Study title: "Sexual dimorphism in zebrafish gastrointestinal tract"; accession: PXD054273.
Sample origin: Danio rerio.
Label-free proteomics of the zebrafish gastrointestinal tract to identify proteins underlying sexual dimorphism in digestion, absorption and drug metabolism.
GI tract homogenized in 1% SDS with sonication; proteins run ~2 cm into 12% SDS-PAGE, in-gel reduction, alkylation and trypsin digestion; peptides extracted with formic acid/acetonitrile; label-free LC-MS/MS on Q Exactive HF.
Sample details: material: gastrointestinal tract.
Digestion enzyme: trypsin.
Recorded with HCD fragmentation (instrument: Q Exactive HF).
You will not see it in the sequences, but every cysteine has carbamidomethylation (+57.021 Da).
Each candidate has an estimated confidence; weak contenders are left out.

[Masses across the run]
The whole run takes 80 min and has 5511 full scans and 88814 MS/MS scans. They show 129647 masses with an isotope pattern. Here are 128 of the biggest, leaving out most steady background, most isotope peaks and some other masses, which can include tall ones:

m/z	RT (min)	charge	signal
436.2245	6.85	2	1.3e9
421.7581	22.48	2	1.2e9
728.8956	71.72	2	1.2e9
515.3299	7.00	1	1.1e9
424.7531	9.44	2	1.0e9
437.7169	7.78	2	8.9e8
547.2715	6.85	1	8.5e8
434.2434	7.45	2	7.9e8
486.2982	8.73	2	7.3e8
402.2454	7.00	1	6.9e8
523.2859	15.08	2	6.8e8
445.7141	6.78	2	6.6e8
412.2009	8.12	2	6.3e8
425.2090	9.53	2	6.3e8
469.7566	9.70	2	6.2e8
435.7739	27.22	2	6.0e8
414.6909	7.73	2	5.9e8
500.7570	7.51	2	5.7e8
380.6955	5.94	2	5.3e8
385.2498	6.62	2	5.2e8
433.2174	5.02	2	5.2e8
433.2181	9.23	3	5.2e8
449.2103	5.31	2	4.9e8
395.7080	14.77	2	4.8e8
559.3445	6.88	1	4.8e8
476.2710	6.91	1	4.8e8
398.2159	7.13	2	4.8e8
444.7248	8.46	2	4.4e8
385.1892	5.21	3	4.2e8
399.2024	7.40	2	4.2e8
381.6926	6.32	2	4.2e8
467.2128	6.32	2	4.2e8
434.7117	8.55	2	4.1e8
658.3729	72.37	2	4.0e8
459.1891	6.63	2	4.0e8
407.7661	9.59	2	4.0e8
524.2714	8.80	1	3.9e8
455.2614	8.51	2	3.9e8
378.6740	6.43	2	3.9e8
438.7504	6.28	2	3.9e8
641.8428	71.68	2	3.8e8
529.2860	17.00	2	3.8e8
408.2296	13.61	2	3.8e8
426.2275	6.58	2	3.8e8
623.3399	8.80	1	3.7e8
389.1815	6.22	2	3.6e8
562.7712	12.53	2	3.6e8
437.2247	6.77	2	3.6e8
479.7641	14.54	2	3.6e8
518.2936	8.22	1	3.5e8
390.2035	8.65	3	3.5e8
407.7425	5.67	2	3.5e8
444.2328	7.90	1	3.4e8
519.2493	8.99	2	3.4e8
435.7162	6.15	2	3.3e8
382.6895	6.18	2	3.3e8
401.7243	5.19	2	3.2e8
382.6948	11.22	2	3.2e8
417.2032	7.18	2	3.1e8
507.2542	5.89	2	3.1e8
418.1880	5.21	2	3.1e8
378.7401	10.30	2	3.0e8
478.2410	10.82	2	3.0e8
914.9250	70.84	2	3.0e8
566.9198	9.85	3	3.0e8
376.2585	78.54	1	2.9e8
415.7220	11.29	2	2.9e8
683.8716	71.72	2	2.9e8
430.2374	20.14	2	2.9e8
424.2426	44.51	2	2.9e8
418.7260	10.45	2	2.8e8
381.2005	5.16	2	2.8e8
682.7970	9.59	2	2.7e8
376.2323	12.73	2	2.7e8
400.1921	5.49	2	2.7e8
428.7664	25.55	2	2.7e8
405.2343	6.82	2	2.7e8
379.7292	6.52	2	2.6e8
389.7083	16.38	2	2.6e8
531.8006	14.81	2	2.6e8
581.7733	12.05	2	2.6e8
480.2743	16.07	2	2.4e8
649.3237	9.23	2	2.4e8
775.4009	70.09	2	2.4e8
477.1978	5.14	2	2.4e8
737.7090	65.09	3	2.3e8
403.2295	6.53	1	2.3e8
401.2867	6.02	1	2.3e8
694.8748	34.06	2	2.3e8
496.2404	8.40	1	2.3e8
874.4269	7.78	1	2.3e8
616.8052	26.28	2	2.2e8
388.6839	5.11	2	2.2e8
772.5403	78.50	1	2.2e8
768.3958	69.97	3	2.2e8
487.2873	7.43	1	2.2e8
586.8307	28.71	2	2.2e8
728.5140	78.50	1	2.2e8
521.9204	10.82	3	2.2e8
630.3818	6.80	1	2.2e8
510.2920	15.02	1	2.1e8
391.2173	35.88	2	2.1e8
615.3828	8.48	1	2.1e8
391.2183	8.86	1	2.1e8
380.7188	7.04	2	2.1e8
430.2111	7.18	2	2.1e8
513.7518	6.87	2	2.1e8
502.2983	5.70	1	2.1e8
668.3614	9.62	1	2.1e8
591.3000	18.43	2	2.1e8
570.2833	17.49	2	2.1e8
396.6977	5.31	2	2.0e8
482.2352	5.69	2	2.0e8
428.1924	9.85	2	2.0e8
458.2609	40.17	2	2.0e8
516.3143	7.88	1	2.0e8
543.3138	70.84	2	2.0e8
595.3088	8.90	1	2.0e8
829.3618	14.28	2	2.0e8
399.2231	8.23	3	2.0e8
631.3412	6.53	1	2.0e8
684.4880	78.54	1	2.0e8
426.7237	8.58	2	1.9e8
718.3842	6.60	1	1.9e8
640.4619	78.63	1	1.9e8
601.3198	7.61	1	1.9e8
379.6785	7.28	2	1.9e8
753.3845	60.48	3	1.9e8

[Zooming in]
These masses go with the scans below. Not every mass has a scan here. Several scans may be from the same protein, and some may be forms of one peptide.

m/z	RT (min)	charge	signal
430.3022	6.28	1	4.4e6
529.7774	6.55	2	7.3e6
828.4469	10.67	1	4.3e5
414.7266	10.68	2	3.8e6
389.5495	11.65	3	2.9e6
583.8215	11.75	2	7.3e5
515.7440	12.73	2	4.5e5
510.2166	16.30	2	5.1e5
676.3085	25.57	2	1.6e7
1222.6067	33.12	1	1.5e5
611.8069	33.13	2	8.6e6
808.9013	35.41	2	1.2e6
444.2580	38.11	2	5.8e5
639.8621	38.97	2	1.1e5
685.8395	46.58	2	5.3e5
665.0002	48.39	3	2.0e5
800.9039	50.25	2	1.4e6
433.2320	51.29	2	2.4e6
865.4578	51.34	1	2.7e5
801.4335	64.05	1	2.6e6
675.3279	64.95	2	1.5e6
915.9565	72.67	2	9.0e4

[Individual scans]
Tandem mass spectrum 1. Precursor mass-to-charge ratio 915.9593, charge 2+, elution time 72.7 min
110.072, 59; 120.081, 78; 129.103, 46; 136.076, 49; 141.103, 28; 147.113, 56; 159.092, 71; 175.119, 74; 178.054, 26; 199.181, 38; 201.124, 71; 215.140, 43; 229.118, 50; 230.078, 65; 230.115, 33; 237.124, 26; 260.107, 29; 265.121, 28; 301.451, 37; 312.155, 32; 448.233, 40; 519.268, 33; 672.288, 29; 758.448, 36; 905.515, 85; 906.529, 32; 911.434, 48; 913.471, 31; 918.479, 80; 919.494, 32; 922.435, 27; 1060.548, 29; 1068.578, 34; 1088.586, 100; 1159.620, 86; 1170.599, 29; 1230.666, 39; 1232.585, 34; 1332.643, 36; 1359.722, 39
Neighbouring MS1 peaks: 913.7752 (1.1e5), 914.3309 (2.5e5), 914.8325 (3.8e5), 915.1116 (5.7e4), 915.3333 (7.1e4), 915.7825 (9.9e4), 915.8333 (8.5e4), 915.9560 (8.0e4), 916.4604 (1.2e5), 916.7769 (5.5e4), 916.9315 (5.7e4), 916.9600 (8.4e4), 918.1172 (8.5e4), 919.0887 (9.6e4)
Putative peptide: DNLEEAAGLSQALACLR
Match probability: 90%
Other contenders: none close
Source protein: Rho guanine nucleotide exchange factor 2 (arhgef2a, A0AB13A992)
Annotation: y1 at 175.119; b2 at 230.078; y3 at 448.233; y4 at 519.268; b6 at 672.288; y8 at 918.479; y10 at 1088.586; y11 at 1159.620; y12 at 1230.666; y13 at 1359.722

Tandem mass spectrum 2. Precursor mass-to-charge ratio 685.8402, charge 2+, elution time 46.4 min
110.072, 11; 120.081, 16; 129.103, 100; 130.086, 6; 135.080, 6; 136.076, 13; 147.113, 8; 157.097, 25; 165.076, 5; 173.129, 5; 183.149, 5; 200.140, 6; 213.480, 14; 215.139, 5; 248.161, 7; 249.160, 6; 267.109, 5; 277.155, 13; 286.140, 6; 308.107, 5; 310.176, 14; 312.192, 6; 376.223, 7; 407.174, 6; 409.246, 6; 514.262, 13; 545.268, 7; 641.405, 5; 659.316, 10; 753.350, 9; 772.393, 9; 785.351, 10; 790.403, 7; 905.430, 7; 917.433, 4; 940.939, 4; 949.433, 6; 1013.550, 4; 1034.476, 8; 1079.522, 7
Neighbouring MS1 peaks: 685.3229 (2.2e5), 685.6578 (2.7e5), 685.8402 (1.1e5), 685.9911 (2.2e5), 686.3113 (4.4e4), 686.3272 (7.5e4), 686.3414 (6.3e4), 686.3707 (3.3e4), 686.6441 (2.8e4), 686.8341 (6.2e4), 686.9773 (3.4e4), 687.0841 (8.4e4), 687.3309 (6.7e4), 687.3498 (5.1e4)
Putative peptide: GNGEQLLWDNPK
Match probability: 80%
Other contenders: anything else [20%]
Source protein: Metalloendopeptidase (mep1a.1, Q5RHM1), if the peptide is right
Annotation: y1-H2O at 129.103; y1-NH3 at 130.086; y1 at 147.113; y5 at 659.316; y6 at 772.393; y8 at 1013.550

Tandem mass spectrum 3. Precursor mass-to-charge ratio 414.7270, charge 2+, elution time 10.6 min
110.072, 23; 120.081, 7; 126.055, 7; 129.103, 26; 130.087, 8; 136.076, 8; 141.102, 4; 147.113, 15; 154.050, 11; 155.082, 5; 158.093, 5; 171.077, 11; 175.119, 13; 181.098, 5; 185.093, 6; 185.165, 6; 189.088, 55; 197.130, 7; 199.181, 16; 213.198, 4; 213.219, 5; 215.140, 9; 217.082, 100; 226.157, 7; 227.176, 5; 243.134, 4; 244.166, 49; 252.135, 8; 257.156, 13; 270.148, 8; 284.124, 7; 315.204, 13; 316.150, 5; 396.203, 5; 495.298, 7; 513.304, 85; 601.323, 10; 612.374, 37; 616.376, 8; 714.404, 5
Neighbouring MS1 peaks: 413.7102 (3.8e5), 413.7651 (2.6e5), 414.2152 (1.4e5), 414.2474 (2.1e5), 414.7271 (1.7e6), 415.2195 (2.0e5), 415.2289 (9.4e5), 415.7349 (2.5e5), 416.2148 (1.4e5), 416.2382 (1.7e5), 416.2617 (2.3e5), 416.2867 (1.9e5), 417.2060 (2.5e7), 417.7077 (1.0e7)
Putative peptide: SEVPTAPK
Match probability: 98%
Other contenders: none close
Source protein: Metalloendopeptidase (mep1a.1, Q5RHM1)
Annotation: y1-H2O at 129.103; y1-NH3 at 130.087; y1 at 147.113; a2 at 189.088; internal VP at 197.130; b2 at 217.082; y2-H2O at 226.157; y2 at 244.166; internal PTA-H2O at 252.135; y5 2+ at 257.156; internal PTA at 270.148; y3 at 315.204; b3 at 316.150; y5-H2O at 495.298; y5 at 513.304; y6 at 612.374

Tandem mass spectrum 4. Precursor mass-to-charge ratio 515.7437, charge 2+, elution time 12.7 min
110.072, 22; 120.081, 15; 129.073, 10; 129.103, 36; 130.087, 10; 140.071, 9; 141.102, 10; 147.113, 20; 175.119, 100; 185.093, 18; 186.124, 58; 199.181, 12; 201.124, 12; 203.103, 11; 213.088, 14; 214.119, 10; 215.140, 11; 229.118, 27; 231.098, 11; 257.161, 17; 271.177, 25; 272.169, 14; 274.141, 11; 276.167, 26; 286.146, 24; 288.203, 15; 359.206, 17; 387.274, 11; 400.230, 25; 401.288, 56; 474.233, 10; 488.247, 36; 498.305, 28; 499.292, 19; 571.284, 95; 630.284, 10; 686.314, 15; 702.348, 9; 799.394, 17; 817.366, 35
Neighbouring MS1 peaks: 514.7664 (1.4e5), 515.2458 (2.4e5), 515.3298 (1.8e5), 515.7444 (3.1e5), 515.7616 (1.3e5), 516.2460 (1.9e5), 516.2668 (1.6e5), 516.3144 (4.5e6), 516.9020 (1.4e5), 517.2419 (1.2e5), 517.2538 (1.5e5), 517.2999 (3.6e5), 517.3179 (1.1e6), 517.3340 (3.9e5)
Putative peptide: NVDVDPDTR
Match probability: 90%
Other contenders: none close
Source protein: Ethanolamine kinase (chkb, Q1LXT9)
Annotation: y1 at 175.119; a2 at 186.124; b2 at 214.119; y2 at 276.167; y4 at 488.247; y6 at 702.348; y7 at 817.366

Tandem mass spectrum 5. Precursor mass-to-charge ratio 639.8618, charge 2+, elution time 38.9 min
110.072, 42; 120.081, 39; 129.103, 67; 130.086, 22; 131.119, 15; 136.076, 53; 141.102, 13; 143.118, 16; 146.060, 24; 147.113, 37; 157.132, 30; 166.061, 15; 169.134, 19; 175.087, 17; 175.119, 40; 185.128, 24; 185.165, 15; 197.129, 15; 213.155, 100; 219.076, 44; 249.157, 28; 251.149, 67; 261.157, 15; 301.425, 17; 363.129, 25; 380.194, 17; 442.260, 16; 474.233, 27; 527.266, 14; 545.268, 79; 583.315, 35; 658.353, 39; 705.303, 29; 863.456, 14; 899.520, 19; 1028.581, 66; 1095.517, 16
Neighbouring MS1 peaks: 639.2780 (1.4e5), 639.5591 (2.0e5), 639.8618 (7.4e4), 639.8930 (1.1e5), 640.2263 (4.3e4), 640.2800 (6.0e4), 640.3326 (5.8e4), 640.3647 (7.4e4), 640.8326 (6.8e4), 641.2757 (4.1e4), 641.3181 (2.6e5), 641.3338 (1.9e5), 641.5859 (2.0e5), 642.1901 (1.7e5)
Putative peptide: LHEQLELLQR
Match probability: 80%
Other contenders: anything else [20%]
Source protein: DnaJ homolog subfamily C member 16 isoform X1 (dnajc16l, A0AC58GRJ6), if the peptide is right
Annotation: Imm-H at 110.072; y1 at 175.119; b2 at 251.149; b3 at 380.194; y9 2+ at 583.315; b7 at 863.456; y7 at 899.520; y8 at 1028.581

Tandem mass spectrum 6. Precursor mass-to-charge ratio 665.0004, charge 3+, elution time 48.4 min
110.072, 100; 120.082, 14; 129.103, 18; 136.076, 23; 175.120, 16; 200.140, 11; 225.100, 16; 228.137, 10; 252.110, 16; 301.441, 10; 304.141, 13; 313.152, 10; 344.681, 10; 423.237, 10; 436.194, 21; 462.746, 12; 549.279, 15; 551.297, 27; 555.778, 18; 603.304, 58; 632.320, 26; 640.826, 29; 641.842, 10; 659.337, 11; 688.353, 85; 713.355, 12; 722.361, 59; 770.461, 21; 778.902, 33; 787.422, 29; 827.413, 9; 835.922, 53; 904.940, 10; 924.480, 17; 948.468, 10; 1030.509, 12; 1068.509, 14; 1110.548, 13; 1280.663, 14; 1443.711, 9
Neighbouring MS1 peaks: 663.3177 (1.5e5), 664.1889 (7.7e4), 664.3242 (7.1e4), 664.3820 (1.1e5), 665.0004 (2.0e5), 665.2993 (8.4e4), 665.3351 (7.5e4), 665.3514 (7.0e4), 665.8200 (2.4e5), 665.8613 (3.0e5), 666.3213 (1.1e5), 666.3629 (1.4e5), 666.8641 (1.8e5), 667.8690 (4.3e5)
Putative peptide: SPAGSPSSSSGSLSRRSAASR as its M+1 isotope
Match probability: 30%
Other contenders: QGPPGPPGPPGEIVYHHEK [15%]; anything else [55%]
Another sequence also explains some of the peaks.
Annotation, taking the likeliest candidate: y1 at 175.120; a3 at 228.137; b4 at 313.152; y19 3+ at 603.304

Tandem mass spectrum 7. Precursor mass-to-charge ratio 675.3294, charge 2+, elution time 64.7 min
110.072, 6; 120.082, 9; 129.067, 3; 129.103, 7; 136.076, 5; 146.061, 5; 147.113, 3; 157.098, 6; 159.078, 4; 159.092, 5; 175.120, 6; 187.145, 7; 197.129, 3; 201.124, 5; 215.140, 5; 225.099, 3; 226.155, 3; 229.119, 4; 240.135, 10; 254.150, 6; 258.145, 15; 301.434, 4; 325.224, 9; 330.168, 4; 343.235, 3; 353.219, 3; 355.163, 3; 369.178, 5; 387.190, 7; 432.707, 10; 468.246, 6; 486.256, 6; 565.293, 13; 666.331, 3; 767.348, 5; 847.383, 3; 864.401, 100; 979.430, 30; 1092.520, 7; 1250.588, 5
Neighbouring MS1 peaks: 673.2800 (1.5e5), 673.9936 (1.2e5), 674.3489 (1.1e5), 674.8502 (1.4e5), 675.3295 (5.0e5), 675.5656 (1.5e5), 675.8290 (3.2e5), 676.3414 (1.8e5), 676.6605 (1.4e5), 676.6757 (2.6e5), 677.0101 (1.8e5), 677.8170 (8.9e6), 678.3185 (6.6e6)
Putative peptide: VGTLDPSDGFWR
Match probability: 99%
Other contenders: none close
Source protein: Metalloendopeptidase (mep1a.1, Q5RHM1)
Annotation: Imm-F at 120.082; a2 at 129.103; b2 at 157.098; internal GT at 159.078; Imm-W at 159.092; y1 at 175.120; internal TL-CO at 187.145; internal TL-H2O at 197.129; internal LD-CO at 201.124; internal TL at 215.140; internal LD at 229.119; b3-H2O at 240.135; b3 at 258.145; internal TLD at 330.168; b4-H2O at 353.219; internal GTLD at 387.190; y7 2+ at 432.707; b5-H2O at 468.246; b5 at 486.256; y4 at 565.293; prec-H2O 2+ at 666.331; y6 at 767.348; y7-NH3 at 847.383; y7 at 864.401; y8 at 979.430; y9 at 1092.520; y11 at 1250.588

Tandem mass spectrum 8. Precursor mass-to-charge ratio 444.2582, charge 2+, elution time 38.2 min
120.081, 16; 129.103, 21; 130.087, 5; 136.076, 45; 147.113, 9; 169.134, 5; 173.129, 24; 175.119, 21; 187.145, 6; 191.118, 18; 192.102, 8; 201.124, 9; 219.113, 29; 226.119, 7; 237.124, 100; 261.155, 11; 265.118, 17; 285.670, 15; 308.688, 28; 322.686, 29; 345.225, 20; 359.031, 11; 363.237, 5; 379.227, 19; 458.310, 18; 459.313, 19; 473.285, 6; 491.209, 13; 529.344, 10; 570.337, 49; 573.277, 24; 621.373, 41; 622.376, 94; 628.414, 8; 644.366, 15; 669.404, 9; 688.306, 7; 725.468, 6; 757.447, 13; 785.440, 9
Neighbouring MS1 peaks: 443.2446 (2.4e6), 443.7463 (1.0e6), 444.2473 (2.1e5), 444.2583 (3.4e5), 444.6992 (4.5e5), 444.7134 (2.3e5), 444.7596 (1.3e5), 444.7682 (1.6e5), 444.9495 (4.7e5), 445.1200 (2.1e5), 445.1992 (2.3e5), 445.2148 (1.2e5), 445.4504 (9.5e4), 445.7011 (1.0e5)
Putative peptide: AFVPQLGR
Match probability: 90%
Other contenders: none close
Source protein: Gem-associated protein 2 (gemin2, Q568J0)
Annotation: Imm-F at 120.081; y1 at 175.119; a2 at 191.118; b2 at 219.113; y5 2+ at 285.670; y3 at 345.225; y4 at 473.285; y5 at 570.337; y6 at 669.404

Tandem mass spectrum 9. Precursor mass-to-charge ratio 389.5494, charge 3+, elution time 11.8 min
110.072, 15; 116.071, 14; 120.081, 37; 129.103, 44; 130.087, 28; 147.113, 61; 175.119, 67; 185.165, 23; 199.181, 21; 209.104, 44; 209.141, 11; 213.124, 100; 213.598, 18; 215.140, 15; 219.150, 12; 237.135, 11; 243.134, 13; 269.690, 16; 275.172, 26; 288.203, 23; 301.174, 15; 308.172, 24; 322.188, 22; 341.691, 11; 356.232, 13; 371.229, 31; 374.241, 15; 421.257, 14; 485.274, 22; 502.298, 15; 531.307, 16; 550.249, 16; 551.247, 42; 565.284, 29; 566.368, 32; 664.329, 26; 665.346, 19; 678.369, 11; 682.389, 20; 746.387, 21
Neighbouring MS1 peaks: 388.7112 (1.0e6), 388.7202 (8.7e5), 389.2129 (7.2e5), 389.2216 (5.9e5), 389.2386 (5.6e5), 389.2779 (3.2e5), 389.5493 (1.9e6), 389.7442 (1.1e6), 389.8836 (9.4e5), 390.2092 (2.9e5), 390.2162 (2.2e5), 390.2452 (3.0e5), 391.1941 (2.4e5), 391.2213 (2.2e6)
Putative peptide: IAHVPM(+15.99)QVGAK
Match probability: 99%
Other contenders: none close
Source protein: Metalloendopeptidase (mep1a.1, Q5RHM1)
Annotation: Imm-H at 110.072; y1-H2O at 129.103; y1-NH3 at 130.087; y1 at 147.113; y3 at 275.172; internal AHV at 308.172; b3 at 322.188; y4-H2O at 356.232; y4 at 374.241; b4 at 421.257; y5-NH3 at 485.274; y5 at 502.298; b6 at 665.346; y7-CH4SO at 682.389; y7 at 746.387

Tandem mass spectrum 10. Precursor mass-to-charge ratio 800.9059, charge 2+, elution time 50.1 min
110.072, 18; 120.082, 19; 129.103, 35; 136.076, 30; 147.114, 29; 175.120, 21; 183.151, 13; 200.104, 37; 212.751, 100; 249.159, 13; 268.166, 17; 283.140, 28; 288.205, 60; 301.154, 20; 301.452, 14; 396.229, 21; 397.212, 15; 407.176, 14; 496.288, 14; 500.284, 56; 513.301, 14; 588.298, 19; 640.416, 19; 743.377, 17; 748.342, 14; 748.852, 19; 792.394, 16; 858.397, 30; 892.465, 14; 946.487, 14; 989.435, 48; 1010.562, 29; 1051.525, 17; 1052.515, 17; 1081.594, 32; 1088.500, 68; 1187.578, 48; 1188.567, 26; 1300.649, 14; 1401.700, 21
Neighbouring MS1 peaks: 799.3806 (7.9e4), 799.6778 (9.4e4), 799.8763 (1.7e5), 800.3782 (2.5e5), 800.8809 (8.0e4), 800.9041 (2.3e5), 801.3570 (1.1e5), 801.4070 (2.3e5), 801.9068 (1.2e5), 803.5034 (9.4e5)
Putative peptide: QATIVVMDQDPDIR
Match probability: 99%
Other contenders: none close
Source protein: Metalloendopeptidase (mep1a.1, Q5RHM1)
Annotation: y1 at 175.120; b2 at 200.104; b3-H2O at 283.140; y2 at 288.205; b3 at 301.154; b4-H2O at 396.229; b4-NH3 at 397.212; y4 at 500.284; b5 at 513.301; y6 at 743.377; prec-NH3 2+ at 792.394; y7 at 858.397; y8 at 989.435; y9 at 1088.500; y10 at 1187.578; y11 at 1300.649; y12 at 1401.700

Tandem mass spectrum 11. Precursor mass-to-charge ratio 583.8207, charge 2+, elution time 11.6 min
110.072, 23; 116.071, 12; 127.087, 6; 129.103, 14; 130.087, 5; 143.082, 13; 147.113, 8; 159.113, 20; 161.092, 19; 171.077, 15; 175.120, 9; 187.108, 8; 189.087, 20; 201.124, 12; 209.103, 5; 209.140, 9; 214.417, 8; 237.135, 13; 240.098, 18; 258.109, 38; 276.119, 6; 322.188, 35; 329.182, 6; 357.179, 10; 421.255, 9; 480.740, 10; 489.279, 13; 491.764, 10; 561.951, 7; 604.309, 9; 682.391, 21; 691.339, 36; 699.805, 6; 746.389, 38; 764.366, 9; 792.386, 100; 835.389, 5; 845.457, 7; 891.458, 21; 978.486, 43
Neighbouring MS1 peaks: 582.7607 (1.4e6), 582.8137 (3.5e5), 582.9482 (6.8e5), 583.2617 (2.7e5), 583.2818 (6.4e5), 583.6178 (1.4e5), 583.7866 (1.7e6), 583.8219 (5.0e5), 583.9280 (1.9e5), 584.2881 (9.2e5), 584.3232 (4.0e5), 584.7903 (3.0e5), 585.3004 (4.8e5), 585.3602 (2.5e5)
The same neutral mass as scan 9, in a different charge state and at about the same time. Recurring here: scan 9's b3, b4, y1 and y7.
Putative peptide: IAHVPM(+15.99)QVGAK
Match probability: 90%
Other contenders: none close
Source protein: Metalloendopeptidase (mep1a.1, Q5RHM1)
Annotation: Imm-H at 110.072; y1-H2O at 129.103; y1-NH3 at 130.087; y1 at 147.113; y2-NH3 at 201.124; b3 at 322.188; b4 at 421.255; y9 2+ at 491.764; y7-CH4SO at 682.391; y7 at 746.389; y8 at 845.457

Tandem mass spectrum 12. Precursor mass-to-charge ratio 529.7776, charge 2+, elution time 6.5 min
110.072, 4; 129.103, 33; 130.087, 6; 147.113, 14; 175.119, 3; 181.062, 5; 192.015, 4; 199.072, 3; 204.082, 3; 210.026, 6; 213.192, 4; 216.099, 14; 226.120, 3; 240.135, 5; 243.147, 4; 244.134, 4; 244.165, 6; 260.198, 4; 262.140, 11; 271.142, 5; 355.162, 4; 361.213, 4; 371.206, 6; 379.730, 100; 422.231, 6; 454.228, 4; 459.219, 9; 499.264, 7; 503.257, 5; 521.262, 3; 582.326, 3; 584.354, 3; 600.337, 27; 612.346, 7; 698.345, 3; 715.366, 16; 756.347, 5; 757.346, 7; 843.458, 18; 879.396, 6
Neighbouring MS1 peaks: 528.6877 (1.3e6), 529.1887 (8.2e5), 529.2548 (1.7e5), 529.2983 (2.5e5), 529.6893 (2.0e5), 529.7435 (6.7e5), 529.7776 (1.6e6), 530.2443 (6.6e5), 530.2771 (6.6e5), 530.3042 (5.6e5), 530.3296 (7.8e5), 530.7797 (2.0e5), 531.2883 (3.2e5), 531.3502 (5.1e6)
Putative peptide: SQKDPAAVDK
Match probability: 99%
Other contenders: none close
Source protein: Protein S100 (s100a10b, Q7ZVA4)
Annotation: y1-H2O at 129.103; y1-NH3 at 130.087; y1 at 147.113; b2-NH3 at 199.072; b2 at 216.099; internal PAA at 240.135; y2 at 262.140; internal DPAA at 355.162; y3 at 361.213; y8 2+ at 422.231; internal PAAVD at 454.228; b4 at 459.219; prec-NH3 2+ at 521.262; y6-H2O at 582.326; y6 at 600.337; b7 at 698.345; y7 at 715.366; y8 at 843.458

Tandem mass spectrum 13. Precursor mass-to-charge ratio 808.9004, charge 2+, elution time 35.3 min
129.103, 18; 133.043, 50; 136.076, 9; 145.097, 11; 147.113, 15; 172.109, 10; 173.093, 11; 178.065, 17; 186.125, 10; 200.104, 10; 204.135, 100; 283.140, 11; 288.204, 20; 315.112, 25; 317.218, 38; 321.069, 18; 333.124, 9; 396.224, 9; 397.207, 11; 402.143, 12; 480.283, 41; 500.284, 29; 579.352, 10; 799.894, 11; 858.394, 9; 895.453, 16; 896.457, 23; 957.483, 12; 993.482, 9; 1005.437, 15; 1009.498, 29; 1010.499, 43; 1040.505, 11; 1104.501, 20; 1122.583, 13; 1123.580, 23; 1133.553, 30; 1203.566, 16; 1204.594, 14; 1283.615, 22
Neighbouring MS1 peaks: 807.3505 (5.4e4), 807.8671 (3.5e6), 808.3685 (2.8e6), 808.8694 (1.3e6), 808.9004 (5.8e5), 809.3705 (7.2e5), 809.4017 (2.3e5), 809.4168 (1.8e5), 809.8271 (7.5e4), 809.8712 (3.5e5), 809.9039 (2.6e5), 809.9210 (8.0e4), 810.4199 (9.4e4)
Relative to scan 10, this peptide measures about 15.99 Da heavier. Shared peaks include that scan's b2, y2, y4 and y7. Moved by the same mass: scan 10's y8 to 1005.437, y9 to 1104.501, y10 to 1203.566.
Putative peptide: QATIVVM(+15.99)DQDPDIR
Match probability: 99%
Other contenders: none close
Source protein: Metalloendopeptidase (mep1a.1, Q5RHM1)
Annotation: a2 at 172.109; b2 at 200.104; b3-H2O at 283.140; y2 at 288.204; b4-H2O at 396.224; b4-NH3 at 397.207; y4 at 500.284; prec-H2O 2+ at 799.894; y7 at 858.394; y8 at 1005.437; y9-CH4SO at 1040.505; y9 at 1104.501; y10 at 1203.566
Apparently also in the isolation window: ATCCLNSNDVYIGK, 2+, precursor 807.87. Ions: y1 at 147.113; b2 at 173.093; y2 at 204.135; y3 at 317.218; b3 at 333.124; y4 at 480.283; y5 at 579.352; y8 at 895.453; y9 at 1009.498; y10 at 1122.583

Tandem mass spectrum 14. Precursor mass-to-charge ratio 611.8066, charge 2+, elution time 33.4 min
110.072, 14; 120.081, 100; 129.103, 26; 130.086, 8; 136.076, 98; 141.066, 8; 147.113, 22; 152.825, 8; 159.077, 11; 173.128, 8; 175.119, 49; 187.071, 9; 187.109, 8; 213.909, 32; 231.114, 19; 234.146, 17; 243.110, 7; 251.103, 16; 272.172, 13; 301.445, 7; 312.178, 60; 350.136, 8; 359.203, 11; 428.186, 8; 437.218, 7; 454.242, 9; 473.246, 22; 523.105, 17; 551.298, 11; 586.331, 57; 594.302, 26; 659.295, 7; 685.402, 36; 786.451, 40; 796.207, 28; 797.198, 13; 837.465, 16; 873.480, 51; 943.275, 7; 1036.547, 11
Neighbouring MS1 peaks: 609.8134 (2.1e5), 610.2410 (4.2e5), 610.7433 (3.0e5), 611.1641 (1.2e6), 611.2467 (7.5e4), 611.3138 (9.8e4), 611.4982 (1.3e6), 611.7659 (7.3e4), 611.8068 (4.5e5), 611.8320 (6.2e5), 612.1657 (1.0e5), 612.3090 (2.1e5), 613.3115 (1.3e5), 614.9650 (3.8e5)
Putative peptide: ADYSTVLNSPR
Match probability: 99%
Other contenders: none close
Source protein: Metalloendopeptidase (mep1a.1, Q5RHM1)
Annotation: Imm-Y at 136.076; a2 at 159.077; y1 at 175.119; b2 at 187.071; internal YS at 251.103; y2 at 272.172; b3 at 350.136; y3 at 359.203; y4 at 473.246; y5 at 586.331; y6 at 685.402; y7 at 786.451; y8 at 873.480; y9 at 1036.547

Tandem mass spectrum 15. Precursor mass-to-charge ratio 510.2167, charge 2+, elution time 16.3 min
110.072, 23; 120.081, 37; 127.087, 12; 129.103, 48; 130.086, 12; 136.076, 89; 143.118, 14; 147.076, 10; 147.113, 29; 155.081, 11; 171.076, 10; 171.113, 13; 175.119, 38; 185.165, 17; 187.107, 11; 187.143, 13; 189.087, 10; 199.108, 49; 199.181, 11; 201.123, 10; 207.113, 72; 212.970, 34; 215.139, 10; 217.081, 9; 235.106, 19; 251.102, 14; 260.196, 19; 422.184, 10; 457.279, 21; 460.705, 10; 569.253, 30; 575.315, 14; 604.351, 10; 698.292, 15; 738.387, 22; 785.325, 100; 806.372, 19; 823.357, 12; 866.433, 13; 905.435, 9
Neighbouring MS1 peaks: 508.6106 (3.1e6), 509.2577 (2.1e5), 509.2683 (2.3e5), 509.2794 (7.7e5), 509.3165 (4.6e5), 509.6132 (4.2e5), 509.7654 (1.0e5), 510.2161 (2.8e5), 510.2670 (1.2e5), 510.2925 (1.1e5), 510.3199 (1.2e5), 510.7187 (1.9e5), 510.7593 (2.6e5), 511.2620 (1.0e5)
Putative peptide: AYSEFCSR
Match probability: 98%
Other contenders: none close
Source protein: Rho guanine nucleotide exchange factor 2 (arhgef2a, A0AB13A992)
Annotation: Imm-F at 120.081; Imm-Y at 136.076; y1 at 175.119; internal SE-CO at 189.087; a2 at 207.113; internal SE at 217.081; b2 at 235.106; internal YS at 251.102; y3 at 422.184; y4 at 569.253; y5 at 698.292; y6 at 785.325

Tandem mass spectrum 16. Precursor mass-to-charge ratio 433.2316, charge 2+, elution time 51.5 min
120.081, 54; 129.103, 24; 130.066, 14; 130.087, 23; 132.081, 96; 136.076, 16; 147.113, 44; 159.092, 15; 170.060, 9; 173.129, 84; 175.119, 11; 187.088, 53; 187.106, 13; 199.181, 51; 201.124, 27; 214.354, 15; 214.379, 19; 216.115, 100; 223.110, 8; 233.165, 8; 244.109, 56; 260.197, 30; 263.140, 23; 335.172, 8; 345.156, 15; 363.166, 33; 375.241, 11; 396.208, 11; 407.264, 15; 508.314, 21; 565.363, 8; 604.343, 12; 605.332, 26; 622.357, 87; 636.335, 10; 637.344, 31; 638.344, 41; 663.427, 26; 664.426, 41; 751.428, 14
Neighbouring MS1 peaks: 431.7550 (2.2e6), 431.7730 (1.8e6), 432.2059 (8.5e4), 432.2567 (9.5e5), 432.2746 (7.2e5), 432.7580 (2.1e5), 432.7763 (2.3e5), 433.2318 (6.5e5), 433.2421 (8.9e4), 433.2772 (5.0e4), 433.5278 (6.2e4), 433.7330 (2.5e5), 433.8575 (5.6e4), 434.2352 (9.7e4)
Putative peptide: GWNTFIK
Match probability: 99%
Other contenders: none close
Source protein: Metalloendopeptidase (mep1a.1, Q5RHM1)
Annotation: Imm-F at 120.081; y1-H2O at 129.103; y1-NH3 at 130.087; y1 at 147.113; Imm-W at 159.092; a2 at 216.115; b2 at 244.109; y2 at 260.197; internal NTF-H2O at 345.156; internal NTF at 363.166; y6-NH3 2+ at 396.208; y3 at 407.264; y4 at 508.314; y5-H2O at 604.343; y5-NH3 at 605.332; y5 at 622.357

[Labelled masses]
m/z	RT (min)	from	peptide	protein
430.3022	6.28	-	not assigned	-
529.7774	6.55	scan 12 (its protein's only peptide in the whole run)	SQKDPAAVDK	s100a10b (rests on one peptide)
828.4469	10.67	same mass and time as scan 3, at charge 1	SEVPTAPK	mep1a.1
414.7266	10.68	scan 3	SEVPTAPK	mep1a.1
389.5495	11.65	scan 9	IAHVPM(+15.99)QVGAK	mep1a.1
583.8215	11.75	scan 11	IAHVPM(+15.99)QVGAK	mep1a.1
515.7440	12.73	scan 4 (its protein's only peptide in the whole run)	NVDVDPDTR	chkb (rests on one peptide)
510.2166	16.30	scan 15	AYSEFCSR	arhgef2a
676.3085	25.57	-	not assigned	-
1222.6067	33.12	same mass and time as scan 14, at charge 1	ADYSTVLNSPR	mep1a.1
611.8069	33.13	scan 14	ADYSTVLNSPR	mep1a.1
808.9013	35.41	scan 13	QATIVVM(+15.99)DQDPDIR	mep1a.1
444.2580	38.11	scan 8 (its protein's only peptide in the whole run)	AFVPQLGR	gemin2 (rests on one peptide)
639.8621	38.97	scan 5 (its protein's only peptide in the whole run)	LHEQLELLQR (uncertain)	dnajc16l, if the peptide is right (rests on one peptide)
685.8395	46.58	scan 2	GNGEQLLWDNPK (uncertain)	mep1a.1, if the peptide is right
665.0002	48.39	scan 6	SPAGSPSSSSGSLSRRSAASR as its M+1 isotope (only a guess)	-
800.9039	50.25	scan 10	QATIVVMDQDPDIR	mep1a.1
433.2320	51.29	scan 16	GWNTFIK	mep1a.1
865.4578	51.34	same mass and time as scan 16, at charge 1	GWNTFIK	mep1a.1
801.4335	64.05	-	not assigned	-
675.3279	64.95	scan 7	VGTLDPSDGFWR	mep1a.1
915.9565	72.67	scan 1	DNLEEAAGLSQALACLR	arhgef2a

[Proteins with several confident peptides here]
- Scans 1 and 15: 2 peptides of Rho guanine nucleotide exchange factor 2 (arhgef2a, A0AB13A992). These scans cover residues 557-564 and 627-643 of its 1149 residues.
- Scans 3, 7, 9, 10, 11, 13, 14 and 16: 6 peptides of Metalloendopeptidase (mep1a.1, Q5RHM1). These scans cover residues 378-388, 436-446, 496-509, 538-549, 554-560 and 590-597 of its 598 residues. Scan 2 may belong here too.